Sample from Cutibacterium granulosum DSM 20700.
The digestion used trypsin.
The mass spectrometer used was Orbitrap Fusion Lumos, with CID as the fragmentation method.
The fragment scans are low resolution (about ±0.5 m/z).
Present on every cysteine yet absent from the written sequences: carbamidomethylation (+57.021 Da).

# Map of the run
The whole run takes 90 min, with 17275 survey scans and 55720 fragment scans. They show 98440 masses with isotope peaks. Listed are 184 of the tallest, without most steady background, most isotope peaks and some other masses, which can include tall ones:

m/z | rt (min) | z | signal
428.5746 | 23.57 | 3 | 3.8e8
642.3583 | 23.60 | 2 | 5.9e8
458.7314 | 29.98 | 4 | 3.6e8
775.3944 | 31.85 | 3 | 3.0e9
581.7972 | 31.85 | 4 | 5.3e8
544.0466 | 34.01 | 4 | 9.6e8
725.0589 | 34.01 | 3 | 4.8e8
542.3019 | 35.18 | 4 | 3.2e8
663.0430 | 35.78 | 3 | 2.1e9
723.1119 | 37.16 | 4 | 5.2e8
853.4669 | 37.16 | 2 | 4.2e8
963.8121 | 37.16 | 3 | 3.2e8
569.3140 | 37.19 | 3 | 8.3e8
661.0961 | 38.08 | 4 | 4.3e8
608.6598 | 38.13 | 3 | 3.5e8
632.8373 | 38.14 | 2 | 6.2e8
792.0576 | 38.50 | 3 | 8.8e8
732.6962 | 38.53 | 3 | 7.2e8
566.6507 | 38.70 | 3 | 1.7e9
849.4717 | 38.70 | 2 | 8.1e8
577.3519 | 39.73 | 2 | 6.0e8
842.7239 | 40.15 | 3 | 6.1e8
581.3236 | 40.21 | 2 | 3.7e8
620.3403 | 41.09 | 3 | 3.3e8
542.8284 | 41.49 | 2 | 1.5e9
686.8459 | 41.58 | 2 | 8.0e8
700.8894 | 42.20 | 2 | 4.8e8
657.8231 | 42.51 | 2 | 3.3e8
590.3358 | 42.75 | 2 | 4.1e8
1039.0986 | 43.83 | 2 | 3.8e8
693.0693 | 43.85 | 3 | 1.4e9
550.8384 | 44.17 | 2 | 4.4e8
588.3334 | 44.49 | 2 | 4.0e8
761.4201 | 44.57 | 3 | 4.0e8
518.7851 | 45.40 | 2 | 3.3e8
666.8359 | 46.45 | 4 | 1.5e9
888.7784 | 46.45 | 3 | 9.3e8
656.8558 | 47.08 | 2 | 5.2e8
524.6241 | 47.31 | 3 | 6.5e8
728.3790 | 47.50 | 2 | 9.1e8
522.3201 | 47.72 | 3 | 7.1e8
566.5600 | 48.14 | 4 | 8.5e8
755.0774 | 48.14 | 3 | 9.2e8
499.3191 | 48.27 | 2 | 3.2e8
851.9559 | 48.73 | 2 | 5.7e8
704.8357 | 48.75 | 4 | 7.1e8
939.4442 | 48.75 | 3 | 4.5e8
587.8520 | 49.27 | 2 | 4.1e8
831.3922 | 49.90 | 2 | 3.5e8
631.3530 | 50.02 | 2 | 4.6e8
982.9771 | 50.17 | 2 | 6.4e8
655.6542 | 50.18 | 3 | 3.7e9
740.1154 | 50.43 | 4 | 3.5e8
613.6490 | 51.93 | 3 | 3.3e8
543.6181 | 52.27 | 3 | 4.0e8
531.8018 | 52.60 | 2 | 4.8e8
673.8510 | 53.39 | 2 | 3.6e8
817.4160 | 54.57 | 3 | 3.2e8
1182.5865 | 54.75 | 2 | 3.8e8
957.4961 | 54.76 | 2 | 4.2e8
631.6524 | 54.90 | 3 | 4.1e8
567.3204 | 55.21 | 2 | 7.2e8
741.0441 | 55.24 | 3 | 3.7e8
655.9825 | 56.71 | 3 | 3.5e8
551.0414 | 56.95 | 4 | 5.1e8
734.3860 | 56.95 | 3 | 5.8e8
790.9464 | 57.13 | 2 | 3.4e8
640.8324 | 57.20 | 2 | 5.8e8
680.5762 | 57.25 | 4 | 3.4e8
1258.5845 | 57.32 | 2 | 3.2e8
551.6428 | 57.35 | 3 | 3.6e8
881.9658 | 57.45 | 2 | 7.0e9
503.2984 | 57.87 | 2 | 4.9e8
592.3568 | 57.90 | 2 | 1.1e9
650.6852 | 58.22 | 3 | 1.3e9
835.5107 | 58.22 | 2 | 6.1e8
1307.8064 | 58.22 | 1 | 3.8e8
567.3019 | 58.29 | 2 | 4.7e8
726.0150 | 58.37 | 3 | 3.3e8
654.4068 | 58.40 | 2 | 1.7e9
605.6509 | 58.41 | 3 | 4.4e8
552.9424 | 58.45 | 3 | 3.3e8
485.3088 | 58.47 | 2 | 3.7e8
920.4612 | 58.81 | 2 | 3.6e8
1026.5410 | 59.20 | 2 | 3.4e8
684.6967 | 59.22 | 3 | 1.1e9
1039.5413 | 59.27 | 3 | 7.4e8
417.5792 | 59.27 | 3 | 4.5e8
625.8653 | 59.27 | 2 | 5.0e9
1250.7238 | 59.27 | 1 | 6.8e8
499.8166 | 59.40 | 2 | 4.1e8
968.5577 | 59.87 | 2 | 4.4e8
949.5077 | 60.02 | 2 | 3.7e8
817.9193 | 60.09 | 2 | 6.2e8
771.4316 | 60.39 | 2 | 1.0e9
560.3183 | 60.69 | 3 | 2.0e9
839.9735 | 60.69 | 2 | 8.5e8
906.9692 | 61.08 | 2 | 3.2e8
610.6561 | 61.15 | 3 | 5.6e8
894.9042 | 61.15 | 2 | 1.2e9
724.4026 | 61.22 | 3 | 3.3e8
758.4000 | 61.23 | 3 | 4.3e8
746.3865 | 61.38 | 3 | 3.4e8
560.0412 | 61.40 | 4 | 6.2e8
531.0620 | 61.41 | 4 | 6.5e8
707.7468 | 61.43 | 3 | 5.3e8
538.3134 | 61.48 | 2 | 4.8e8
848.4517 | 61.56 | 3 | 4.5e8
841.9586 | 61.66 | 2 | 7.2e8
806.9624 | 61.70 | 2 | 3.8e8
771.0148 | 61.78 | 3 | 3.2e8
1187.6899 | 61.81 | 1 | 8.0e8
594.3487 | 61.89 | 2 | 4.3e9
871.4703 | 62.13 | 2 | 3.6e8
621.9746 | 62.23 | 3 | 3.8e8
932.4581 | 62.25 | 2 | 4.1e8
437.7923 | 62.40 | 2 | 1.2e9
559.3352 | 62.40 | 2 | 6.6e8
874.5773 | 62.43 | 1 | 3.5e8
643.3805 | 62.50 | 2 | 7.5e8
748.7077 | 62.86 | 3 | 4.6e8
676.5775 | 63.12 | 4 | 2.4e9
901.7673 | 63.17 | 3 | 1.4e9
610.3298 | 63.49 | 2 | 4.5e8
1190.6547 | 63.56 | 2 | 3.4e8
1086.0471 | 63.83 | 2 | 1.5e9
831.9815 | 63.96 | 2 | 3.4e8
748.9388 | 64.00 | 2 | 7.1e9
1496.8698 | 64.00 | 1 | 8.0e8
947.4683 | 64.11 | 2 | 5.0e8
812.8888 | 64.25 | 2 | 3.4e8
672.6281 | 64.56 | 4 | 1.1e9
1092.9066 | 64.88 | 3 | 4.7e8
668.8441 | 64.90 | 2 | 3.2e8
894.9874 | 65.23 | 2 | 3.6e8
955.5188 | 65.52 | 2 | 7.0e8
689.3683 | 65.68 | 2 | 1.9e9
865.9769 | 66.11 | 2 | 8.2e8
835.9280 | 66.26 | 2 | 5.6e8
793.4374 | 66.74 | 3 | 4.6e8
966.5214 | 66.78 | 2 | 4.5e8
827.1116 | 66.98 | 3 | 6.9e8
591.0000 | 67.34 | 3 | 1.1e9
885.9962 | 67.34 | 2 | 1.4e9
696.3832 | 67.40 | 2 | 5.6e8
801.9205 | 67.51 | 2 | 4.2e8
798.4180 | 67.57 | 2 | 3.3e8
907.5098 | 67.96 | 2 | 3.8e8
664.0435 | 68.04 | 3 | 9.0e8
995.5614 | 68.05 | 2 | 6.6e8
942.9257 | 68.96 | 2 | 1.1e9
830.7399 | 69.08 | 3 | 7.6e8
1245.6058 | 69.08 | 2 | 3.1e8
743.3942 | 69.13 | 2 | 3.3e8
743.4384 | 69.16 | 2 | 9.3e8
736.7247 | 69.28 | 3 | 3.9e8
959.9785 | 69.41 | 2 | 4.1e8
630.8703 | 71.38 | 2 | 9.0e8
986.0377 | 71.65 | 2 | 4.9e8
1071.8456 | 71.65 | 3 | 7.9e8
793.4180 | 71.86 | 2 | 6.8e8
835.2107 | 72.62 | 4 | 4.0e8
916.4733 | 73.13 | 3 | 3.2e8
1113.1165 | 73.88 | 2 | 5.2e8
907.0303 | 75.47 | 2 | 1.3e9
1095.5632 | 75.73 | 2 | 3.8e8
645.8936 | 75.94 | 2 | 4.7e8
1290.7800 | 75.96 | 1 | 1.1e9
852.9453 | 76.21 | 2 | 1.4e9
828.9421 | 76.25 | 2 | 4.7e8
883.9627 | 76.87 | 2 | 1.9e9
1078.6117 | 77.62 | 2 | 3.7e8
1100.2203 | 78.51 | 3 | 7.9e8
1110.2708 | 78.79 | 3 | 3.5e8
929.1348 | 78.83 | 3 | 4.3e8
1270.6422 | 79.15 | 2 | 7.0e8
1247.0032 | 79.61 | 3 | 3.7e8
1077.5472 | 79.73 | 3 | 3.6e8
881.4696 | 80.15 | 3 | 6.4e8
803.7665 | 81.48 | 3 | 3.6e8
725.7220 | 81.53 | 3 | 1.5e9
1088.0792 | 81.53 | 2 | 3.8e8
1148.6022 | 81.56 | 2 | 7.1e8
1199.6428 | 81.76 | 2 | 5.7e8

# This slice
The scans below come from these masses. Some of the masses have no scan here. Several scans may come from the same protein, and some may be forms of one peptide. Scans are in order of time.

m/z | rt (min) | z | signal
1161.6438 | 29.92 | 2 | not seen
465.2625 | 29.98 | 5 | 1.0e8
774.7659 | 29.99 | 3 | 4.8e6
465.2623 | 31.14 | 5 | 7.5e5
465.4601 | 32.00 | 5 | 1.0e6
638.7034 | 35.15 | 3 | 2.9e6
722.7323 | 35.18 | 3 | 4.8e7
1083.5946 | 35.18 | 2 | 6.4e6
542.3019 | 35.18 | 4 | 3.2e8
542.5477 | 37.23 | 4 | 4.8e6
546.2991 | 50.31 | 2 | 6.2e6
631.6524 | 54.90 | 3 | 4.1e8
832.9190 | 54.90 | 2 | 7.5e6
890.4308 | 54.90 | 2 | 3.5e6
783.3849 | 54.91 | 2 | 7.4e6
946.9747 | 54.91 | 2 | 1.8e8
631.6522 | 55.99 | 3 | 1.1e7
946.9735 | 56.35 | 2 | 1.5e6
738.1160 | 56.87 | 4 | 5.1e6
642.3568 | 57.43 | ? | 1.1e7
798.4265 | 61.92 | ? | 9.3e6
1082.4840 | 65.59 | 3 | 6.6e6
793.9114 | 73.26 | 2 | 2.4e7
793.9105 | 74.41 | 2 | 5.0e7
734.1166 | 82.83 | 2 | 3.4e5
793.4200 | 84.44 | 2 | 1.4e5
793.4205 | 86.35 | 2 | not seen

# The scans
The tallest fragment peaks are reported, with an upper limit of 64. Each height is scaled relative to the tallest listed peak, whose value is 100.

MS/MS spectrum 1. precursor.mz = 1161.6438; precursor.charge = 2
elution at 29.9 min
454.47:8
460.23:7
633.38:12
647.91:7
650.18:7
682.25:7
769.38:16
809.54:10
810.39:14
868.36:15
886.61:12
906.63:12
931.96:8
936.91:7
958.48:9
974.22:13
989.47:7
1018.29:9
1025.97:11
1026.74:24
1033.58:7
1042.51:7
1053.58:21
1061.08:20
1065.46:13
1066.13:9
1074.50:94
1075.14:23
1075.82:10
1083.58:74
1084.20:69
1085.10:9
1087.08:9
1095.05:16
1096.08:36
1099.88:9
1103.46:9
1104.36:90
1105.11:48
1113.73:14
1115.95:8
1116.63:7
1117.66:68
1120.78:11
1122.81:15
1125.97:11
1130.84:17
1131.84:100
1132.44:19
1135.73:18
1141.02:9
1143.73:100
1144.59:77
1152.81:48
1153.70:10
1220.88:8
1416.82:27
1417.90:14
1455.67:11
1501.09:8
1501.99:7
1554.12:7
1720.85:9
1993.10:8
Peak annotations:
  769.38 y6
  906.63 y7 +H
  1220.88 y10 +ISN
  1104.36 y18²⁺
  1416.82 b12
  1074.50 b18²⁺
  1026.74 y17-H2O²⁺
  1152.81 prec-H2O²⁺
  1417.90 b12 isotope
Candidates:
1. DHIILRPQEISNHPEVIRR - 90%

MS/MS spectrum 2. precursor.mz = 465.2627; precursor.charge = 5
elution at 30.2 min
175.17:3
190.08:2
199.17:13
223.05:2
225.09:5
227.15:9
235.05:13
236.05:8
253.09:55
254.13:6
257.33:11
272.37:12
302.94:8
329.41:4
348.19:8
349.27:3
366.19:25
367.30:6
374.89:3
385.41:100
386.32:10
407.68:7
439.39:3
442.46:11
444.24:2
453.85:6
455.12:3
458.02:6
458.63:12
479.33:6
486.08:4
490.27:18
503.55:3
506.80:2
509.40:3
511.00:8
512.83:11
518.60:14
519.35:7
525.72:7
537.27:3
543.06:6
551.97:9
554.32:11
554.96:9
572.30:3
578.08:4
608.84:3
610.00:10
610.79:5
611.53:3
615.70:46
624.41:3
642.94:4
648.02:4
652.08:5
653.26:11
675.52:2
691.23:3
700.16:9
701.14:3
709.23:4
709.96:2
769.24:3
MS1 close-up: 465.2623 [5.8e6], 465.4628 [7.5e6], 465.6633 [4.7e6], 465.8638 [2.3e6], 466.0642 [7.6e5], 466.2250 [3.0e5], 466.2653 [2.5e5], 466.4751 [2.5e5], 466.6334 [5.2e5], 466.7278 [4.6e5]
Peak annotations:
  175.17 y1 +R
  444.24 y3 +IR
  272.37 y4²⁺ +V
  385.41 y6²⁺ +PE
  554.32 y9²⁺ +SNH
  615.70 y15³⁺
  653.26 y16³⁺ +I
  253.09 b2 +DH
  366.19 b3 +I
  479.33 b4 +I
  551.97 b9²⁺
  235.05 b2-H2O
  348.19 b3-H2O
  700.16 b12-H2O²⁺
  225.09 a2
  367.30 b3 isotope
Candidates:
1. DHIILRPQEISNHPEVIRR - 99%

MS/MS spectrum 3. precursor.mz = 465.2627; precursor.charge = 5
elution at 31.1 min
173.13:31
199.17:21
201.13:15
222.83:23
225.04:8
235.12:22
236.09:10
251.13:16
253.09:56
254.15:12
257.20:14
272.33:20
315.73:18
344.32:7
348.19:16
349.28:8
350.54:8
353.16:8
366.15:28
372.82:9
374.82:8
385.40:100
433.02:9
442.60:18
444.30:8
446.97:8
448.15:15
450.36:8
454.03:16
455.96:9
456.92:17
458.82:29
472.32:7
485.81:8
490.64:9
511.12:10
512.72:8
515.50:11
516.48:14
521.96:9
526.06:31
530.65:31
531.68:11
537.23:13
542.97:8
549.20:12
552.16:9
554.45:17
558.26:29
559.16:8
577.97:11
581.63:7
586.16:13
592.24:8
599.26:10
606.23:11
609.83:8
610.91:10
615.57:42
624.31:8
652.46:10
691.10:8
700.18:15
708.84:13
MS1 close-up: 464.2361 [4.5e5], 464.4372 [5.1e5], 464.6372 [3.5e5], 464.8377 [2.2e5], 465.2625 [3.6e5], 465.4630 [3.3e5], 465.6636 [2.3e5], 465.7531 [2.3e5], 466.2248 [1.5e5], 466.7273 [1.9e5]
Same precursor as scan 2. Recurring here: that scan's b2, b3, y3, y6²⁺, y9²⁺ and y15³⁺.
Peak annotations:
  444.30 y3 +IRR
  385.40 y6²⁺ +PEV
  554.45 y9²⁺ +SNH
  610.91 y10²⁺ +I
  526.06 y13³⁺ +PQE
  615.57 y15³⁺ +LR
  253.09 b2 +DH
  366.15 b3 +I
  592.24 b5 +IL
  374.82 b6²⁺ +R
  708.84 b12²⁺
  235.12 b2-H2O
  348.19 b3-H2O
  542.97 b9-H2O²⁺
  225.04 a2
Candidates:
1. DHIILRPQEISNHPEVIRR - 99%

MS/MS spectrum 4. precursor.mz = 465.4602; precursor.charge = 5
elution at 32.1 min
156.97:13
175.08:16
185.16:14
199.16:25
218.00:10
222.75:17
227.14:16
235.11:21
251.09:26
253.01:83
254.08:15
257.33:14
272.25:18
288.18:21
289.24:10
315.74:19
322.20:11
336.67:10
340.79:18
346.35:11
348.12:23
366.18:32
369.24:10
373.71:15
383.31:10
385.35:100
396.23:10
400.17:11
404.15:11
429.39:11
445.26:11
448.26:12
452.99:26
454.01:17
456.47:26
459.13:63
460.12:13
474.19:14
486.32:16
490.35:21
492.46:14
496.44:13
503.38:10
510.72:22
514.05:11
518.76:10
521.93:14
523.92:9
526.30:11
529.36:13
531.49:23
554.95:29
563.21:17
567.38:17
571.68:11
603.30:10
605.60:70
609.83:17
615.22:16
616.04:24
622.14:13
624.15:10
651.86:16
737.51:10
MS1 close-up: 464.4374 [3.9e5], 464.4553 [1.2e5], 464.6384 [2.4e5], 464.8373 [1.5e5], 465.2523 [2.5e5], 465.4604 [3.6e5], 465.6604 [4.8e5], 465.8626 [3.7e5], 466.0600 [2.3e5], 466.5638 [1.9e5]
Compared with scan 2, the neutral mass is about 0.99 Da heavier. Recurring here: that scan's b2, b3, y1 and y6²⁺.
Peak annotations:
  175.08 y1 +R
  385.35 y6²⁺
  554.95 y9²⁺ +SN(deam)H
  253.01 b2 +DH
  366.18 b3 +I
  651.86 b11²⁺
  235.11 b2-H2O
  348.12 b3-H2O
Candidates:
1. DHIILRPQEISN(deam)HPEVIRR - 65%
2. DHIILRPQ(deam)EISNHPEVIRR - 15%
3. DHIILRPQEISNHPEVIRR at M+1 - 10%

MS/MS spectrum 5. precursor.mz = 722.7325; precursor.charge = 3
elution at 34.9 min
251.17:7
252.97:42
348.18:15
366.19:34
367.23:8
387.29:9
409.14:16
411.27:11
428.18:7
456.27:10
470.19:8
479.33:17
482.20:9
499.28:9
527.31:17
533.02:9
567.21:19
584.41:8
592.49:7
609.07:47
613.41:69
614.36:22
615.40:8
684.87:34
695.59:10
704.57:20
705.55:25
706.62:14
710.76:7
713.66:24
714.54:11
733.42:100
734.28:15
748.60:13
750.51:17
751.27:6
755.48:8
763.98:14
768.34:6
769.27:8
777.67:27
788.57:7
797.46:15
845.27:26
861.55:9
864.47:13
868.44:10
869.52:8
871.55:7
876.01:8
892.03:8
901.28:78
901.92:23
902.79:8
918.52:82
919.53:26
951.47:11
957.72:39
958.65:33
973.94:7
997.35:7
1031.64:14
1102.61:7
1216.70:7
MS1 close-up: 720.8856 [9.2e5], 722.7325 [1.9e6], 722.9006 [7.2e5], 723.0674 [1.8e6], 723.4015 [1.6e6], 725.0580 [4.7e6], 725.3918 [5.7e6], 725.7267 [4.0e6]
Compared with scan 2, this peptide measures about 156.10 Da lighter. Recurring here: that scan's b2, b3 and b4.
Peak annotations:
  387.29 y3 +VIR
  613.41 y5 +PE
  750.51 y6 +H
  864.47 y7 +N
  951.47 y8 +S
  533.02 y9²⁺ +I
  901.28 y15²⁺
  957.72 y16²⁺ +I
  684.87 y17³⁺ +H
  252.97 b2 +DH
  366.19 b3 +I
  479.33 b4 +I
  592.49 b5 +L
  748.60 b6 +R
  1102.61 b9 +PQE
  777.67 b13²⁺
  499.28 y4-NH3
  733.42 y6-NH3
  892.03 y15-H2O²⁺
  348.18 b3-H2O
  768.34 b13-H2O²⁺
  367.23 b3 isotope
  614.36 y5 isotope
  734.28 y6-NH3 isotope
Candidates:
1. DHIILRPQEISNHPEVIR - 99%

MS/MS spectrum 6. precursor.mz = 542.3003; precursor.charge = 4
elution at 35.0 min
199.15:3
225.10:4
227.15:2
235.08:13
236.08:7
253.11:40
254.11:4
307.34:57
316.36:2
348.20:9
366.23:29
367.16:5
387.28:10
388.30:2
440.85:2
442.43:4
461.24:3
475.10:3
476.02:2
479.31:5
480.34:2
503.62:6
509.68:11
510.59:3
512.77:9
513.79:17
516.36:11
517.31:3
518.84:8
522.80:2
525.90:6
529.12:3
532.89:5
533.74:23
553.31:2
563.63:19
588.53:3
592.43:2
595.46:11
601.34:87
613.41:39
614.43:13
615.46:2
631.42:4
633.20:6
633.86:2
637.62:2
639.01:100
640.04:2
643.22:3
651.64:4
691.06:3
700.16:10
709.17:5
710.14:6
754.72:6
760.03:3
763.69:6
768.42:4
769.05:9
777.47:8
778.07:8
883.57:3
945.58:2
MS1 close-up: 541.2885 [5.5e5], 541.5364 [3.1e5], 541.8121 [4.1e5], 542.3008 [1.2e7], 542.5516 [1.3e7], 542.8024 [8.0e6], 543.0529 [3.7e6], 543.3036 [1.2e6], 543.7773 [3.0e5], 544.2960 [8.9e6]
The same neutral mass as scan 5, at another charge and at about the same time. The peaks in common include that scan's b2, b3, b4, b5, b13²⁺, y3, y5 and y9²⁺.
Peak annotations:
  387.28 y3 +VIR
  516.36 y4 +E
  613.41 y5 +P
  307.34 y5²⁺
  532.89 y9²⁺
  563.63 y14³⁺
  601.34 y15³⁺ +I
  639.01 y16³⁺ +I
  253.11 b2 +DH
  366.23 b3 +I
  479.31 b4 +I
  592.43 b5 +L
  777.47 b13²⁺
  518.84 b13³⁺
  235.08 b2-H2O
  348.20 b3-H2O
  461.24 b4-H2O
  225.10 a2
  367.16 b3 isotope
  388.30 y3 isotope
  517.31 y4 isotope
  614.43 y5 isotope
Candidates:
1. DHIILRPQEISNHPEVIR - 99%

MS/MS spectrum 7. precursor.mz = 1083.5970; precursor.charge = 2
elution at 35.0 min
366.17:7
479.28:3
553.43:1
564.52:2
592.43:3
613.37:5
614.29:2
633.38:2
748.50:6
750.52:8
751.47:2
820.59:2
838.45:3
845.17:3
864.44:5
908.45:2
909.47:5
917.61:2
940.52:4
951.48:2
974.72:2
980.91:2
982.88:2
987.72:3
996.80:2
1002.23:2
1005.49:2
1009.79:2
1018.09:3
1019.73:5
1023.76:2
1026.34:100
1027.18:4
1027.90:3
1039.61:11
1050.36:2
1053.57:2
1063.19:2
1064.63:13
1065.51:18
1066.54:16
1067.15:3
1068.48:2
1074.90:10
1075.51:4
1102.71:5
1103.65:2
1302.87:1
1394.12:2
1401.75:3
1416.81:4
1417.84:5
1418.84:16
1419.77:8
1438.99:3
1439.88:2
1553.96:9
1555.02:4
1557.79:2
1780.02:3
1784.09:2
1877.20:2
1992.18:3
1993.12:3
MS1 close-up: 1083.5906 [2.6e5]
The same neutral mass as scan 5, in a different charge state and at about the same time. The peaks in common include scan 5's b4, b5, b6, b9, y5, y6, y7 and y8.
Peak annotations:
  613.37 y5
  750.52 y6 +H
  864.44 y7 +N
  951.48 y8 +S
  1064.63 y9 +I
  1418.84 y12 +PQE
  1026.34 y17²⁺
  366.17 b3 +DHI
  479.28 b4 +I
  592.43 b5 +L
  748.50 b6 +R
  1102.71 b9 +PQE
  1302.87 b11 +IS
  1416.81 b12 +N
  1553.96 b13 +H
  1780.02 b15 +PE
  1992.18 b17 +VI
  1401.75 y12-NH3
  1074.90 prec-H2O²⁺
  614.29 y5 isotope
  751.47 y6 isotope
  1103.65 b9 isotope
  1419.77 y12 isotope
  1555.02 b13 isotope
  1993.12 b17 isotope
Candidates:
1. DHIILRPQEISNHPEVIR - 99%

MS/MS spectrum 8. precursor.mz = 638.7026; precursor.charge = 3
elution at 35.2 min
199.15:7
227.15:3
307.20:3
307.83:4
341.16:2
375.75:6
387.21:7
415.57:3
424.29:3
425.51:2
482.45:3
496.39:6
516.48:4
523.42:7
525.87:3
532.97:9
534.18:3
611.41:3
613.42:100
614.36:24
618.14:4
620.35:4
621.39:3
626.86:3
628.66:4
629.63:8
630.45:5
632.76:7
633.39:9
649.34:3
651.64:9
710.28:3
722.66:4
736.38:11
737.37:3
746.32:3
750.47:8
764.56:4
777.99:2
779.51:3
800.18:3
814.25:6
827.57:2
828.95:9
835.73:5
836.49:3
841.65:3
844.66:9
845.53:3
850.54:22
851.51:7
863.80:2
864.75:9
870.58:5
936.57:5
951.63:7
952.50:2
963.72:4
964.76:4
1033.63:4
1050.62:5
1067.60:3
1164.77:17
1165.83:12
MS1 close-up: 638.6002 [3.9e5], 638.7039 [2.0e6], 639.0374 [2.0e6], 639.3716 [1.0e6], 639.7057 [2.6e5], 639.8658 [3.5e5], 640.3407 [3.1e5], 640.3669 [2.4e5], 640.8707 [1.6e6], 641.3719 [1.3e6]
Against scan 6, this peptide measures about 252.09 Da lighter. The two peak together, so the shorter may have broken off the longer in the ion source. Recurring here: that scan's y4, y5, y5²⁺ and y9²⁺. Shifted by that mass, divided by the ion's charge: scan 6's b4 to 227.15 (b2 here), b13²⁺ to 651.64 (b11²⁺ here).
Peak annotations:
  516.48 y4
  613.42 y5 +P
  307.20 y5²⁺
  750.47 y6 +H
  375.75 y6²⁺
  951.63 y8 +SN
  532.97 y9²⁺ +I
  844.66 y14²⁺
  227.15 b2 +II
  496.39 b4 +LR
  850.54 b7 +PQE
  963.72 b8 +I
  482.45 b8²⁺
  1050.62 b9 +S
  1164.77 b10 +N
  651.64 b11²⁺ +H
  764.56 b13²⁺ +PE
  870.58 b15²⁺ +VI
  1033.63 b9-NH3
  199.15 a2
  614.36 y5 isotope
  851.51 b7 isotope
  952.50 y8 isotope
  1165.83 b10 isotope
Candidates:
1. IILRPQEISNHPEVIR - 99%

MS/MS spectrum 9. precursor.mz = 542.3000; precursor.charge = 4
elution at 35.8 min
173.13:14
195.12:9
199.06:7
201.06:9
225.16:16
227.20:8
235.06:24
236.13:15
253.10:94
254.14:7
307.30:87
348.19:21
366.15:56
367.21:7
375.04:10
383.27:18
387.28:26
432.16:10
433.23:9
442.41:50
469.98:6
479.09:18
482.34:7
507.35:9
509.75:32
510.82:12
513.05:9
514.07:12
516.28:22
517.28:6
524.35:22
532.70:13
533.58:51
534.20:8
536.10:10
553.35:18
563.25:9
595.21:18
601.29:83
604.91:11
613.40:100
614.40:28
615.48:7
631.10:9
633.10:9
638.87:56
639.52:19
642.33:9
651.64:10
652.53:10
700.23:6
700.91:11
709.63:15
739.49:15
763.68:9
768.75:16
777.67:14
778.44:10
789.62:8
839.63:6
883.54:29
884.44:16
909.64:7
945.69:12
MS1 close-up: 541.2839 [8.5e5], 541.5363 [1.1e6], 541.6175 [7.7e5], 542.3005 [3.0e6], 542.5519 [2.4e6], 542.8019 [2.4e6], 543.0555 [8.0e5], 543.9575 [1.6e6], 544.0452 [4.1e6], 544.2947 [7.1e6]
Same precursor as scan 6. The peaks in common include that scan's b13²⁺, y3, y4, y5, y5²⁺, y9²⁺, y15³⁺ and y16³⁺.
Peak annotations:
  387.28 y3 +VIR
  516.28 y4 +E
  613.40 y5 +P
  307.30 y5²⁺
  532.70 y9²⁺
  601.29 y15³⁺
  638.87 y16³⁺ +I
  253.10 b2 +DH
  366.15 b3 +I
  777.67 b13²⁺
  235.06 b2-H2O
  348.19 b3-H2O
  225.16 a2
  367.21 b3 isotope
  517.28 y4 isotope
  614.40 y5 isotope
Candidates:
1. DHIILRPQEISNHPEVIR - 99%

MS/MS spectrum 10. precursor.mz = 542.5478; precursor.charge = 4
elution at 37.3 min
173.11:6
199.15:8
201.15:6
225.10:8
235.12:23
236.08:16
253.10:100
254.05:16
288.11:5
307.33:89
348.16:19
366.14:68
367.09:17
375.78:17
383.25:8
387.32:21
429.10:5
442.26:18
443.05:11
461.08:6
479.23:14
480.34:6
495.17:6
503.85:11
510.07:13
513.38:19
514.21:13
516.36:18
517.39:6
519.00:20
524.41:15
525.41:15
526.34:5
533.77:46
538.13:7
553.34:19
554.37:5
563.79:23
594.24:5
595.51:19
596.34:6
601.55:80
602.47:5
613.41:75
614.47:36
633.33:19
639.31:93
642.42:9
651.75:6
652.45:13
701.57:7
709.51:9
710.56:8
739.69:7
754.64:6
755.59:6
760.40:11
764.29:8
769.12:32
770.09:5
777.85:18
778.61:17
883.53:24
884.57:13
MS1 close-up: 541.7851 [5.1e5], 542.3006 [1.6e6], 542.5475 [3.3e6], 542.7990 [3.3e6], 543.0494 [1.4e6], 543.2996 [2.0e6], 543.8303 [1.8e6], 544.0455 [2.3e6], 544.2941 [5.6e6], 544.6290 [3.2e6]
Relative to scan 7, the neutral mass is about 0.98 Da heavier. Shared peaks include that scan's b3, b4 and y5.
Peak annotations:
  288.11 y2 +IR
  387.32 y3 +V
  516.36 y4 +E
  613.41 y5 +P
  307.33 y5²⁺
  375.78 y6²⁺ +H
  533.77 y9²⁺ +ISN(deam)
  601.55 y15³⁺
  639.31 y16³⁺ +I
  253.10 b2 +DH
  366.14 b3 +I
  479.23 b4 +I
  709.51 b12²⁺
  777.85 b13²⁺ +H
  235.12 b2-H2O
  348.16 b3-H2O
  769.12 b13-H2O²⁺
  225.10 a2
  367.09 b3 isotope
  480.34 b4 isotope
  517.39 y4 isotope
  614.47 y5 isotope
Candidates:
1. DHIILRPQEISN(deam)HPEVIR - 65%
2. DHIILRPQ(deam)EISNHPEVIR - 25%
The fragments leave the site open.

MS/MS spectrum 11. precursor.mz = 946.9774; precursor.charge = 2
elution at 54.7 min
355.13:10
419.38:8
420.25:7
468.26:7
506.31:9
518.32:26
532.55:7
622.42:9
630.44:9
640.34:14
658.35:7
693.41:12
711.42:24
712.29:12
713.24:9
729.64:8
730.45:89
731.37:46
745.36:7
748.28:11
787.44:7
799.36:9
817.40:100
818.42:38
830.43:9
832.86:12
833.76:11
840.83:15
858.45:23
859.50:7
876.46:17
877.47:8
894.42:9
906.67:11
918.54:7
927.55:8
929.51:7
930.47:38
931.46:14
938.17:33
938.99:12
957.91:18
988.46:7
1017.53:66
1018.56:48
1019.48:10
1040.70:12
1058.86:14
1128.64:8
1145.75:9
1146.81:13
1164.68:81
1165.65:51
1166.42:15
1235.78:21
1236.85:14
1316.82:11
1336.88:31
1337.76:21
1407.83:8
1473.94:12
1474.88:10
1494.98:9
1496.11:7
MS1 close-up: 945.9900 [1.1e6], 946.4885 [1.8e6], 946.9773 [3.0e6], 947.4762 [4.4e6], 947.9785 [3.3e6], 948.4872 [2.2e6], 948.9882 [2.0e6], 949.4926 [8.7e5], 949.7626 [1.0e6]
Peak annotations:
  355.13 y3 +AHK
  518.32 y4 +Y
  730.45 y6 +PD
  817.40 y7 +S
  930.47 y8 +L
  1017.53 y9 +S
  1164.68 y10 +F
  1235.78 y11 +A
  1336.88 y12 +T
  1407.83 y13 +A
  832.86 y16²⁺ +VAS
  658.35 b7
  876.46 b9 +AF
  799.36 y7-H2O
  468.26 b5-H2O
  640.34 b7-H2O
  711.42 b8-H2O
  858.45 b9-H2O
  630.44 a7
  938.17 prec-H2O²⁺
  712.29 b8-H2O isotope
  731.37 y6 isotope
  818.42 y7 isotope
  877.47 b9 isotope
  931.46 y8 isotope
  1018.56 y9 isotope
  1165.65 y10 isotope
  1236.85 y11 isotope
  1337.76 y12 isotope
Candidates:
1. LDVASATAFSLSPDYAHK - 99%

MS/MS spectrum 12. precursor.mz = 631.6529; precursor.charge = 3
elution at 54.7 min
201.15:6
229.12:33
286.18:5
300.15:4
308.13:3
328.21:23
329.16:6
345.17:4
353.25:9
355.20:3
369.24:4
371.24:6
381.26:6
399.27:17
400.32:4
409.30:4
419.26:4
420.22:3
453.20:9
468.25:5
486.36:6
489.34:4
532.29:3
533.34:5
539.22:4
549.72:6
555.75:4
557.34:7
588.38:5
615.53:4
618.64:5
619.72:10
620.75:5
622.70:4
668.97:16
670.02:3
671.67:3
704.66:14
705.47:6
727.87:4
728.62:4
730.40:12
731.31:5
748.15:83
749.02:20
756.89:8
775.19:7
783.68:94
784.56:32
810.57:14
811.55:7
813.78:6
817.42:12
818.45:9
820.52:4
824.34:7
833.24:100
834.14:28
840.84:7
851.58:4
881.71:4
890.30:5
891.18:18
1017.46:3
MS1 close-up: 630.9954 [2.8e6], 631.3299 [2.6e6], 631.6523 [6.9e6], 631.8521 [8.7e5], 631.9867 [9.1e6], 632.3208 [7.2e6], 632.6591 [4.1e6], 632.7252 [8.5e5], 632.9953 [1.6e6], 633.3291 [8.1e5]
The same neutral mass as scan 11, at another charge and at about the same time. The peaks in common include that scan's y3, y6, y7, y9 and y16²⁺.
Peak annotations:
  355.20 y3 +AHK
  730.40 y6 +PDY
  817.42 y7 +S
  1017.46 y9 +SL
  668.97 y12²⁺ +TAF
  704.66 y13²⁺ +A
  748.15 y14²⁺ +S
  783.68 y15²⁺ +A
  833.24 y16²⁺ +V
  229.12 b2 +LD
  328.21 b3 +V
  399.27 b4 +A
  486.36 b5 +S
  557.34 b6 +A
  381.26 b4-H2O
  468.25 b5-H2O
  201.15 a2
  400.32 b4 isotope
  731.31 y6 isotope
Candidates:
1. LDVASATAFSLSPDYAHK - 99%

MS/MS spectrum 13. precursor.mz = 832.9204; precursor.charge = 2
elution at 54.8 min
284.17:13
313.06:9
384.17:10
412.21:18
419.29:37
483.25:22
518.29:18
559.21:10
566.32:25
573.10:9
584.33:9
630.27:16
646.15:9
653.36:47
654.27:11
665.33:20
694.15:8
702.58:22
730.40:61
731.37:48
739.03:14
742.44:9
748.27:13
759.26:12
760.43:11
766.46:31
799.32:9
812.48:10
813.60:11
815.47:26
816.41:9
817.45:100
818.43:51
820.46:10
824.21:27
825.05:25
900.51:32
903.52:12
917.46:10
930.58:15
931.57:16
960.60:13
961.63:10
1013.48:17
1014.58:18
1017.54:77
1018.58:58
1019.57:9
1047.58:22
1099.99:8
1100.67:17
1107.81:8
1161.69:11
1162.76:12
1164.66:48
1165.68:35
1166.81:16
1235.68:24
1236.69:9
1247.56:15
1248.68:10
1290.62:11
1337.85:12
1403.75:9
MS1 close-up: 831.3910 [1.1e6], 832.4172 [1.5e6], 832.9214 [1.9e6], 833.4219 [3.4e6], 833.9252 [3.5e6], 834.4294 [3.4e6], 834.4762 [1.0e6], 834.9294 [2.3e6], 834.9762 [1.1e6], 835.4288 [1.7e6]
Relative to scan 12, this peptide measures about 228.11 Da lighter. The two peak together, so the shorter may have broken off the longer in the ion source. The peaks in common include scan 12's y6, y7 and y9.
Peak annotations:
  284.17 y2 +HK
  518.29 y4 +YA
  730.40 y6 +PD
  817.45 y7 +S
  930.58 y8 +L
  1017.54 y9 +S
  1164.66 y10 +F
  1235.68 y11 +A
  412.21 b5-H2O
  483.25 b6-H2O
  917.46 b10-H2O
  1014.58 b11-H2O
  820.46 a9
  824.21 prec-H2O²⁺
  818.43 y7 isotope
  1018.58 y9 isotope
  1165.68 y10 isotope
  1236.69 y11 isotope
Candidates:
1. VASATAFSLSPDYAHK - 99%

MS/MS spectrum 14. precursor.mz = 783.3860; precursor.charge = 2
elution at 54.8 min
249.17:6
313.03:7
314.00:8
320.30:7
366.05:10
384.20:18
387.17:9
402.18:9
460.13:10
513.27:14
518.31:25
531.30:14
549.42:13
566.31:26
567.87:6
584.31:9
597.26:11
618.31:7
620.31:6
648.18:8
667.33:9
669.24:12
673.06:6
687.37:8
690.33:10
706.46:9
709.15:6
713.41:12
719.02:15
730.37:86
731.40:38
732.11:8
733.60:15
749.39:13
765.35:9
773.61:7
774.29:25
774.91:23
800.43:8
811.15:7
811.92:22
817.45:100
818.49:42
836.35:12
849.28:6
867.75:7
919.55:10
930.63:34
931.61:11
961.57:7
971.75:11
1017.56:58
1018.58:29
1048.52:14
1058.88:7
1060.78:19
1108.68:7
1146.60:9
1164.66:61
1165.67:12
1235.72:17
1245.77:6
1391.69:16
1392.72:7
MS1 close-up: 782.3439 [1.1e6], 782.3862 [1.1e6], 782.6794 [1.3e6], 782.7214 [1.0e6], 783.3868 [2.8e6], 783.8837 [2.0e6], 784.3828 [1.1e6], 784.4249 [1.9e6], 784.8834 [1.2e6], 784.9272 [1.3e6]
Relative to scan 13, this peptide measures about 99.07 Da lighter. The two peak together, so the shorter may have broken off the longer in the ion source. Shared peaks include that scan's y4, y6, y7, y8, y9, y10 and y11.
Peak annotations:
  518.31 y4
  730.37 y6 +PD
  817.45 y7 +S
  930.63 y8 +L
  1017.56 y9 +S
  1164.66 y10 +F
  1235.72 y11 +A
  402.18 b5
  549.42 b6 +F
  749.39 b8 +SL
  836.35 b9 +S
  1048.52 b11 +PD
  713.41 y6-NH3
  800.43 y7-NH3
  1146.60 y10-H2O
  384.20 b5-H2O
  531.30 b6-H2O
  618.31 b7-H2O
  1391.69 a14
  774.29 prec-H2O²⁺
  731.40 y6 isotope
  818.49 y7 isotope
  931.61 y8 isotope
  1018.58 y9 isotope
  1165.67 y10 isotope
Candidates:
1. ASATAFSLSPDYAHK - 99%

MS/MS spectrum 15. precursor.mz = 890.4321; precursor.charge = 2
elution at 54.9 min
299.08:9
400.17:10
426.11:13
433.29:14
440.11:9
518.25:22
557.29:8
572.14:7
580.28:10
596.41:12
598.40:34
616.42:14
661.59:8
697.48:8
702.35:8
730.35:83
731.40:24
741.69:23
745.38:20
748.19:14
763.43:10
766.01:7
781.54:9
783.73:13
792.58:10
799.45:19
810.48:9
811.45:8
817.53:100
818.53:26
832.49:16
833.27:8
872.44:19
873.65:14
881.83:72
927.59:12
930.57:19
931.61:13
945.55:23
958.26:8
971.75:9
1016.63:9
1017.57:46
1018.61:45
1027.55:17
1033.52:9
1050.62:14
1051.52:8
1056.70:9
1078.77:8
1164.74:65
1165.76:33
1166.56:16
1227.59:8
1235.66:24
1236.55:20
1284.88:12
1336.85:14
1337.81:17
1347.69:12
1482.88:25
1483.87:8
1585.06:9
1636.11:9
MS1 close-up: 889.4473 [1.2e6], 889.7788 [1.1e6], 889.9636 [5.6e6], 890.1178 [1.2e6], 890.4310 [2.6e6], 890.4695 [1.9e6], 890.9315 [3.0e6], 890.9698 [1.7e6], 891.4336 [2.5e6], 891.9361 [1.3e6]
Against scan 12, the neutral mass is about 113.09 Da lighter. The two peak together, so the shorter may have broken off the longer in the ion source. The peaks in common include that scan's y6, y7, y9, y14²⁺ and y15²⁺.
Peak annotations:
  518.25 y4
  730.35 y6 +PD
  817.53 y7 +S
  930.57 y8 +L
  1017.57 y9 +S
  1164.74 y10 +F
  1235.66 y11 +A
  1336.85 y12 +T
  748.19 y14²⁺ +SA
  783.73 y15²⁺ +A
  616.42 b7
  763.43 b8 +F
  1050.62 b11 +SLS
  799.45 y7-H2O
  426.11 b5-H2O
  598.40 b7-H2O
  745.38 b8-H2O
  832.49 b9-H2O
  945.55 b10-H2O
  881.83 prec-H2O²⁺
  731.40 y6 isotope
  818.53 y7 isotope
  931.61 y8 isotope
  1051.52 b11 isotope
  1165.76 y10 isotope
  1236.55 y11 isotope
Candidates:
1. DVASATAFSLSPDYAHK - 99%

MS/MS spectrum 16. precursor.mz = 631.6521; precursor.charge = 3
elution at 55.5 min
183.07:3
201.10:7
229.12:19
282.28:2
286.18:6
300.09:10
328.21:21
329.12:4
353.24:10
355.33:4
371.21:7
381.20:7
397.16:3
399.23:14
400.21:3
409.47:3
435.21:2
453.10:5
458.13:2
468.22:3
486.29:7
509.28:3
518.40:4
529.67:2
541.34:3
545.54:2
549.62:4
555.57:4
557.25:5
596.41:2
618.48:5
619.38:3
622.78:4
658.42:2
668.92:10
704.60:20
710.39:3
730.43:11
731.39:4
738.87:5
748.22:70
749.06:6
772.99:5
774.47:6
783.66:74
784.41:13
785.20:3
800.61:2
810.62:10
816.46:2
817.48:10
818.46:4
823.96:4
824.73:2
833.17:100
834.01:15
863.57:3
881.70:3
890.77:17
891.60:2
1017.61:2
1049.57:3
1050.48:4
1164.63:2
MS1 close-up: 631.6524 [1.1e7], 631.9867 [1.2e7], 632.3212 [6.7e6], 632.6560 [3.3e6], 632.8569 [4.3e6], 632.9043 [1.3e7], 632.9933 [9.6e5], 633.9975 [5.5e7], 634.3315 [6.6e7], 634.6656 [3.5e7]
The same precursor as scan 12. Recurring here: scan 12's y6, y7, y9, y12²⁺, y13²⁺, y14²⁺, y15²⁺ and y16²⁺.
Peak annotations:
  355.33 y3 +AHK
  518.40 y4 +Y
  730.43 y6 +PD
  817.48 y7 +S
  1017.61 y9 +SL
  509.28 y9²⁺
  1164.63 y10 +F
  618.48 y11²⁺ +A
  668.92 y12²⁺ +T
  704.60 y13²⁺ +A
  748.22 y14²⁺ +S
  783.66 y15²⁺ +A
  833.17 y16²⁺ +V
  890.77 y17²⁺ +D
  229.12 b2 +LD
  328.21 b3 +V
  399.23 b4 +A
  486.29 b5 +S
  557.25 b6 +A
  658.42 b7 +T
  381.20 b4-H2O
  201.10 a2
  300.09 a3
  371.21 a4
  400.21 b4 isotope
  731.39 y6 isotope
  818.46 y7 isotope
Candidates:
1. LDVASATAFSLSPDYAHK - 99%

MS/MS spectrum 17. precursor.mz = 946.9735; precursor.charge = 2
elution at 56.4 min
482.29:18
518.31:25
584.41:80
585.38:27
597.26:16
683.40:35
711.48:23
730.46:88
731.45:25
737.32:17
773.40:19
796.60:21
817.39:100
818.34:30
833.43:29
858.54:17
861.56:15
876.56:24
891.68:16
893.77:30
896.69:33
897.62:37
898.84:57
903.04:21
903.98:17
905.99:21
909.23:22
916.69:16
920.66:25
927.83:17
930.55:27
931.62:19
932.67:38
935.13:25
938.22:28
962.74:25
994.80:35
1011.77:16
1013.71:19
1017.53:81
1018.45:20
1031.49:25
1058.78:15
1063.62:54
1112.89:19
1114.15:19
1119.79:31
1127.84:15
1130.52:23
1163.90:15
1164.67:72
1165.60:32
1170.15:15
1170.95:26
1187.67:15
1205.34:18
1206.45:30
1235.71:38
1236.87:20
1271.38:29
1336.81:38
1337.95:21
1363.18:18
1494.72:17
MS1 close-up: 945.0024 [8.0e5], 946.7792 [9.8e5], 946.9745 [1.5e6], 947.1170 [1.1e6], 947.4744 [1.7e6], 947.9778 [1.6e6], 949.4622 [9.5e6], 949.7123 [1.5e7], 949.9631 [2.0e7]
Same neutral mass as scan 16, in a different charge state. Shared peaks include scan 16's y4, y6, y7, y9 and y10.
Peak annotations:
  518.31 y4
  730.46 y6 +PD
  817.39 y7 +S
  930.55 y8 +L
  1017.53 y9 +S
  1164.67 y10 +F
  1235.71 y11 +A
  1336.81 y12 +T
  1494.72 y14 +SA
  876.56 b9
  711.48 b8-H2O
  858.54 b9-H2O
  938.22 prec-H2O²⁺
  731.45 y6 isotope
  818.34 y7 isotope
  931.62 y8 isotope
  1018.45 y9 isotope
  1165.60 y10 isotope
  1236.87 y11 isotope
  1337.95 y12 isotope
Candidates:
1. LDVASATAFSLSPDYAHK - 99%

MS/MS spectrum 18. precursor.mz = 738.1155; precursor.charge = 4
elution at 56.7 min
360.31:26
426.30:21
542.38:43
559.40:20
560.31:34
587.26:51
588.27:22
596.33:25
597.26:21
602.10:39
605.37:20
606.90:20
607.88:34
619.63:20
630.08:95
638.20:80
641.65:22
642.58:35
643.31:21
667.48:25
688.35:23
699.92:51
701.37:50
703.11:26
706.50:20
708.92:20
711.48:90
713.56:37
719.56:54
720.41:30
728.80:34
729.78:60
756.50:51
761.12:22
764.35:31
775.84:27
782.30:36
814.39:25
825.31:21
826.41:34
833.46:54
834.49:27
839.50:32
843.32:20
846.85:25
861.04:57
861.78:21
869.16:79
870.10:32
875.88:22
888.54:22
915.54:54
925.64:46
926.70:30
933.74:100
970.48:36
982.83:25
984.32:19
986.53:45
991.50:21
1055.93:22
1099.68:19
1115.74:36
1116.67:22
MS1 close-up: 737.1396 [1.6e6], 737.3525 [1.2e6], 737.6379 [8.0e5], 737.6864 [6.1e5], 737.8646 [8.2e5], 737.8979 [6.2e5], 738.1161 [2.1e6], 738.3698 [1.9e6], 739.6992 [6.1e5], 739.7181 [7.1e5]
Peak annotations:
  775.84 y14²⁺
  833.46 y15²⁺ +D
  869.16 y16²⁺ +A
  933.74 y17²⁺ +E
  1055.93 y19²⁺ +MI
  426.30 b4
  596.33 b6 +IG
  667.48 b7 +A
  782.30 b8 +N(deam)
  839.50 b9 +G
  970.48 b10 +M
  542.38 b11²⁺ +I
  606.90 b12²⁺ +E
  642.58 b13²⁺ +A
  699.92 b14²⁺ +D
  756.50 b15²⁺ +I
Candidates:
1. RLGVIGAN(deam)GMIEADIYGNVNSTHVM(ox)GSR at M+1 - 85%

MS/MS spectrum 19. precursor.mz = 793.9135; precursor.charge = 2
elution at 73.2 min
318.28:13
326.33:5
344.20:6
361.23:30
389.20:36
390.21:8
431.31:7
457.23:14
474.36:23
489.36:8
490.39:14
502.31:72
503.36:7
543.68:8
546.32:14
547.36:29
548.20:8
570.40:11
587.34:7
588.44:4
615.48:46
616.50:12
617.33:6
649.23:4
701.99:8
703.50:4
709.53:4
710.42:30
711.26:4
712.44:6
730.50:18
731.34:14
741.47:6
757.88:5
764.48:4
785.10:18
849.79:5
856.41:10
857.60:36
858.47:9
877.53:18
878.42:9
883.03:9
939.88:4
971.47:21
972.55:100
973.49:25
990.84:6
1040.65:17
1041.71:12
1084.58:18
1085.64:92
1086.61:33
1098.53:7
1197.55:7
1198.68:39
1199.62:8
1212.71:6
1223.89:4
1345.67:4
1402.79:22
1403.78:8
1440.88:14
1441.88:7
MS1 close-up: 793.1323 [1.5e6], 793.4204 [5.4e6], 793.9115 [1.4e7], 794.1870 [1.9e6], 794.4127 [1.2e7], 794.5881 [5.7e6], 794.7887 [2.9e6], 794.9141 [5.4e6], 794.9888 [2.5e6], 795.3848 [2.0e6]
Peak annotations:
  490.39 y4
  547.36 y5 +G
  710.42 y6 +Y
  857.60 y7 +F
  972.55 y8 +D
  1085.64 y9 +L
  1198.68 y10 +L
  1345.67 y11 +F
  1402.79 y12 +G
  701.99 y12²⁺
  389.20 b4
  502.31 b5 +L
  615.48 b6 +L
  730.50 b7 +D
  877.53 b8 +F
  1040.65 b9 +Y
  1212.71 b11 +GN(deam)
  1440.88 b13 +EV
  712.44 b7-H2O
  361.23 a4
  474.36 a5
  785.10 prec-H2O²⁺
  390.21 b4 isotope
  503.36 b5 isotope
  548.20 y5 isotope
  616.50 b6 isotope
  711.26 y6 isotope
  858.47 y7 isotope
  878.42 b8 isotope
  973.49 y8 isotope
  1041.71 b9 isotope
  1086.61 y9 isotope
  1199.62 y10 isotope
  1403.78 y12 isotope
  1441.88 b13 isotope
Candidates:
1. IAGFLLDFYGN(deam)EVK - 85%

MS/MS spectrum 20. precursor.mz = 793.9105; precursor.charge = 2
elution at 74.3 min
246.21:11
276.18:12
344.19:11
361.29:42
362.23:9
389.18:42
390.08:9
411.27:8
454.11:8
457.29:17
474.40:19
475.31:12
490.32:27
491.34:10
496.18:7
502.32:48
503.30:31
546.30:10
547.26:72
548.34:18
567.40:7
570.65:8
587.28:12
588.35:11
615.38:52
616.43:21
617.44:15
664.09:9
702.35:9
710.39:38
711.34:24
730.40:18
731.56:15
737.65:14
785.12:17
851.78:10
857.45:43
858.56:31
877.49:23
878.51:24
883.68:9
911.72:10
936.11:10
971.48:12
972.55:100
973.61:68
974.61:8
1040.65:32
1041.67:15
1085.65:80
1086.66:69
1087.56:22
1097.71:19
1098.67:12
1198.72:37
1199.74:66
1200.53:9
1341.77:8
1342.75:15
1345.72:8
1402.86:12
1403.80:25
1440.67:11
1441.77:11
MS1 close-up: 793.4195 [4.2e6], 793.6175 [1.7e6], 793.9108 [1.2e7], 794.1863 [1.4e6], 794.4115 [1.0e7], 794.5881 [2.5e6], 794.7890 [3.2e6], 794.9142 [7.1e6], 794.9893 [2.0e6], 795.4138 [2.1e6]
The same precursor as scan 19. Shared peaks include that scan's y5, y6, y7, y8, y9, y10, y11 and y12.
Peak annotations:
  246.21 y2 +VK
  490.32 y4 +N(deam)E
  547.26 y5 +G
  710.39 y6 +Y
  857.45 y7 +F
  972.55 y8 +D
  1085.65 y9 +L
  1198.72 y10 +L
  1345.72 y11 +F
  1402.86 y12 +G
  737.65 y13²⁺ +A
  389.18 b4
  502.32 b5 +L
  615.38 b6 +L
  730.40 b7 +D
  877.49 b8 +F
  1040.65 b9 +Y
  1097.71 b10 +G
  1341.77 b12 +N(deam)E
  1440.67 b13 +V
  361.29 a4
  474.40 a5
  785.12 prec-H2O²⁺
  390.08 b4 isotope
  491.34 y4 isotope
  548.34 y5 isotope
  616.43 b6 isotope
  973.61 y8 isotope
  1041.67 b9 isotope
  1086.66 y9 isotope
  1098.67 b10 isotope
  1441.77 b13 isotope
Candidates:
1. IAGFLLDFYGN(deam)EVK - 95%

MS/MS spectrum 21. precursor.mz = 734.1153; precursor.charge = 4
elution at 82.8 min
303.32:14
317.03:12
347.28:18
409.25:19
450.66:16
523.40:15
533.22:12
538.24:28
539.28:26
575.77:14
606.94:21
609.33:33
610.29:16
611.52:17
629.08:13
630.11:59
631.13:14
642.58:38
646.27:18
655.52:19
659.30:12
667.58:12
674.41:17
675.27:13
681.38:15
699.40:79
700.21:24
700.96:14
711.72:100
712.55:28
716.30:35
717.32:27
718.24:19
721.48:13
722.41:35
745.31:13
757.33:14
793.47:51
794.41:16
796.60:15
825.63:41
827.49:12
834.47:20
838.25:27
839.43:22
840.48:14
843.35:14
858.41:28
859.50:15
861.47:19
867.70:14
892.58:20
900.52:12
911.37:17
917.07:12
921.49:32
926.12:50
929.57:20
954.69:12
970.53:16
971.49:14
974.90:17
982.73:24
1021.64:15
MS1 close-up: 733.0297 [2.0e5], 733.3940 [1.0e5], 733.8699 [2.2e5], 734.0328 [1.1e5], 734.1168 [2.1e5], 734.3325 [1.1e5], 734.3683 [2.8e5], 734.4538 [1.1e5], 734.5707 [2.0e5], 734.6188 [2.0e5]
Peak annotations:
  825.63 y15²⁺
  861.47 y16²⁺ +A
  926.12 y17²⁺ +E
  982.73 y18²⁺ +I
  970.53 b10
  606.94 b12²⁺ +IE
  642.58 b13²⁺ +A
  838.25 b16²⁺ +DIY
  409.25 b4-NH3
  699.40 y19³⁺ or b14²⁺
Candidates:
1. RLGVIGAN(deam)GMIEADIYGN(deam)VNSTHVMGSR - 40%
2. RLGVIGAN(deam)GMIEADIYGNVN(deam)STHVMGSR - 30%
The fragments leave the site open.

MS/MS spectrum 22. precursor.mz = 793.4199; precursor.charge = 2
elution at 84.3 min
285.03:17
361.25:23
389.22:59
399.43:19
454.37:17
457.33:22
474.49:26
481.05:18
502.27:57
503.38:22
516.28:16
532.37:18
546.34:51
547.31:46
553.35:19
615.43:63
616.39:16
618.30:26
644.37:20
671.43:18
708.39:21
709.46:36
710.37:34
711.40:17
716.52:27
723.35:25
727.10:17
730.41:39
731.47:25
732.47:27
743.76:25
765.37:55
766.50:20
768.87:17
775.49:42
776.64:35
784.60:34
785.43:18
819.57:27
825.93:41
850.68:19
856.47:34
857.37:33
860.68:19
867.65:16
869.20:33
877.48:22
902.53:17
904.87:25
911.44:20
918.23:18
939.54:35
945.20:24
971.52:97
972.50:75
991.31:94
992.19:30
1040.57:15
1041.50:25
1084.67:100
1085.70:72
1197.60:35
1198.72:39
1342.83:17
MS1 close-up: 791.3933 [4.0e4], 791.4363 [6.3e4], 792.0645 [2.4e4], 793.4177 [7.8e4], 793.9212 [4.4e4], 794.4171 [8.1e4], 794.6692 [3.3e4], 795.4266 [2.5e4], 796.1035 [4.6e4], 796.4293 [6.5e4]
Against scan 20, the neutral mass is about 0.98 Da lighter. Recurring here: that scan's b4, b5, b6, b7, b8 and b9.
Peak annotations:
  546.34 y5
  709.46 y6 +Y
  856.47 y7 +F
  971.52 y8 +D
  1084.67 y9 +L
  1197.60 y10 +L
  389.22 b4
  502.27 b5 +L
  615.43 b6 +L
  730.41 b7 +D
  877.48 b8 +F
  1040.57 b9 +Y
  361.25 a4
  784.60 prec-H2O²⁺
  503.38 b5 isotope
  616.39 b6 isotope
  972.50 y8 isotope
  1085.70 y9 isotope
Candidates:
1. IAGFLLDFYGNEVK - 90%

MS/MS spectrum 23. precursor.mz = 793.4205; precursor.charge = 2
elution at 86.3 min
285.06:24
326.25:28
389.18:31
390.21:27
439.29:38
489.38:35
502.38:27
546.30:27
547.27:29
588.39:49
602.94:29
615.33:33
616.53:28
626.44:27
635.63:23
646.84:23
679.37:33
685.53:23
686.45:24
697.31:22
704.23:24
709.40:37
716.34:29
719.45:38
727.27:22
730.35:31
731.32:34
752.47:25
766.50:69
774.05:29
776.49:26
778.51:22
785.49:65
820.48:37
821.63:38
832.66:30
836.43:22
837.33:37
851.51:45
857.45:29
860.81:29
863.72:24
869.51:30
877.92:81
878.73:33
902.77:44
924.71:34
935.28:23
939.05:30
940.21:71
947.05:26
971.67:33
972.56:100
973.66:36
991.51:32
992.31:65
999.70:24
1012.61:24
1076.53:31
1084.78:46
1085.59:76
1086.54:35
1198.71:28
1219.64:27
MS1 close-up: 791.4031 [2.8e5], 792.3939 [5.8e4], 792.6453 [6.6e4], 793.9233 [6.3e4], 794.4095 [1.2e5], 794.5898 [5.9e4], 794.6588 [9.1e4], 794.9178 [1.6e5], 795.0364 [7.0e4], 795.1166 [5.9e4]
Same precursor as scan 22, but 2 min later. The peaks in common include that scan's b4, b5, b6, y5, y6, y8 and y9.
Peak annotations:
  489.38 y4
  546.30 y5 +G
  709.40 y6 +Y
  971.67 y8 +DF
  1084.78 y9 +L
  389.18 b4
  502.38 b5 +L
  615.33 b6 +L
Candidates:
1. IAGFLLDFYGNEVK - 90%

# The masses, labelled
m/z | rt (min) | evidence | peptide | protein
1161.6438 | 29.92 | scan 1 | DHIILRPQEISNHPEVIRR | Acetyl-CoA hydrolase (A0A9X5R3K9)
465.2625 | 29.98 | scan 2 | DHIILRPQEISNHPEVIRR | Acetyl-CoA hydrolase (A0A9X5R3K9)
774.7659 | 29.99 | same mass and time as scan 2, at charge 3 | DHIILRPQEISNHPEVIRR | Acetyl-CoA hydrolase (A0A9X5R3K9)
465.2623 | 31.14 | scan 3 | DHIILRPQEISNHPEVIRR | Acetyl-CoA hydrolase (A0A9X5R3K9)
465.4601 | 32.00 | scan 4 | DHIILRPQEISN(deam)HPEVIRR (modification uncertain) | Acetyl-CoA hydrolase (A0A9X5R3K9)
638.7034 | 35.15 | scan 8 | IILRPQEISNHPEVIR | Acetyl-CoA hydrolase (A0A9X5R3K9)
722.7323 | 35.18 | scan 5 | DHIILRPQEISNHPEVIR | Acetyl-CoA hydrolase (A0A9X5R3K9)
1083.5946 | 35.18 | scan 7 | DHIILRPQEISNHPEVIR | Acetyl-CoA hydrolase (A0A9X5R3K9)
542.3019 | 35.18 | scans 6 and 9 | DHIILRPQEISNHPEVIR | Acetyl-CoA hydrolase (A0A9X5R3K9)
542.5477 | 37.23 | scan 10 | DHIILRPQEISN(deam)HPEVIR (site uncertain) | Acetyl-CoA hydrolase (A0A9X5R3K9)
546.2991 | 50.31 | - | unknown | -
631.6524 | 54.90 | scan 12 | LDVASATAFSLSPDYAHK | Acetyl-CoA hydrolase (A0A9X5R3K9)
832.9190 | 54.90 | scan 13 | VASATAFSLSPDYAHK | Acetyl-CoA hydrolase (A0A9X5R3K9)
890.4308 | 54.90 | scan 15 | DVASATAFSLSPDYAHK | Acetyl-CoA hydrolase (A0A9X5R3K9)
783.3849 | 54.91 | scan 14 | ASATAFSLSPDYAHK | Acetyl-CoA hydrolase (A0A9X5R3K9)
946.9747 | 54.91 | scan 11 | LDVASATAFSLSPDYAHK | Acetyl-CoA hydrolase (A0A9X5R3K9)
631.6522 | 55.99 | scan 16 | LDVASATAFSLSPDYAHK | Acetyl-CoA hydrolase (A0A9X5R3K9)
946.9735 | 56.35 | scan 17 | LDVASATAFSLSPDYAHK | Acetyl-CoA hydrolase (A0A9X5R3K9)
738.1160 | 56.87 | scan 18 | RLGVIGAN(deam)GMIEADIYGNVNSTHVM(ox)GSR at M+1 | Acetyl-CoA hydrolase (A0A9X5R3K9)
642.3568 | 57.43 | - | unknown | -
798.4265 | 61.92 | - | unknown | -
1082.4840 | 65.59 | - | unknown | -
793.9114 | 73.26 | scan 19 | IAGFLLDFYGN(deam)EVK | Acetyl-CoA hydrolase (A0A9X5R3K9)
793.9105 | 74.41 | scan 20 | IAGFLLDFYGN(deam)EVK | Acetyl-CoA hydrolase (A0A9X5R3K9)
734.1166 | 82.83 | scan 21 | RLGVIGAN(deam)GMIEADIYGN(deam)VNSTHVMGSR (only a guess) | Acetyl-CoA hydrolase (A0A9X5R3K9), if the peptide is right
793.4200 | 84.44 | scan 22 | IAGFLLDFYGNEVK | Acetyl-CoA hydrolase (A0A9X5R3K9)
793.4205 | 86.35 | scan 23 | IAGFLLDFYGNEVK | Acetyl-CoA hydrolase (A0A9X5R3K9)

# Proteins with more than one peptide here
- Scans 1, 2, 3, 4, 5, 6, 7, 8, 9, 10, 11, 12, 13, 14, 15, 16, 17, 18, 19, 20, 22 and 23: 9 peptides of Acetyl-CoA hydrolase (L860_06380, A0A9X5R3K9). These scans cover residues 241-254, 308-325 and 335-380 of its 504 residues. Scan 21 may belong here too.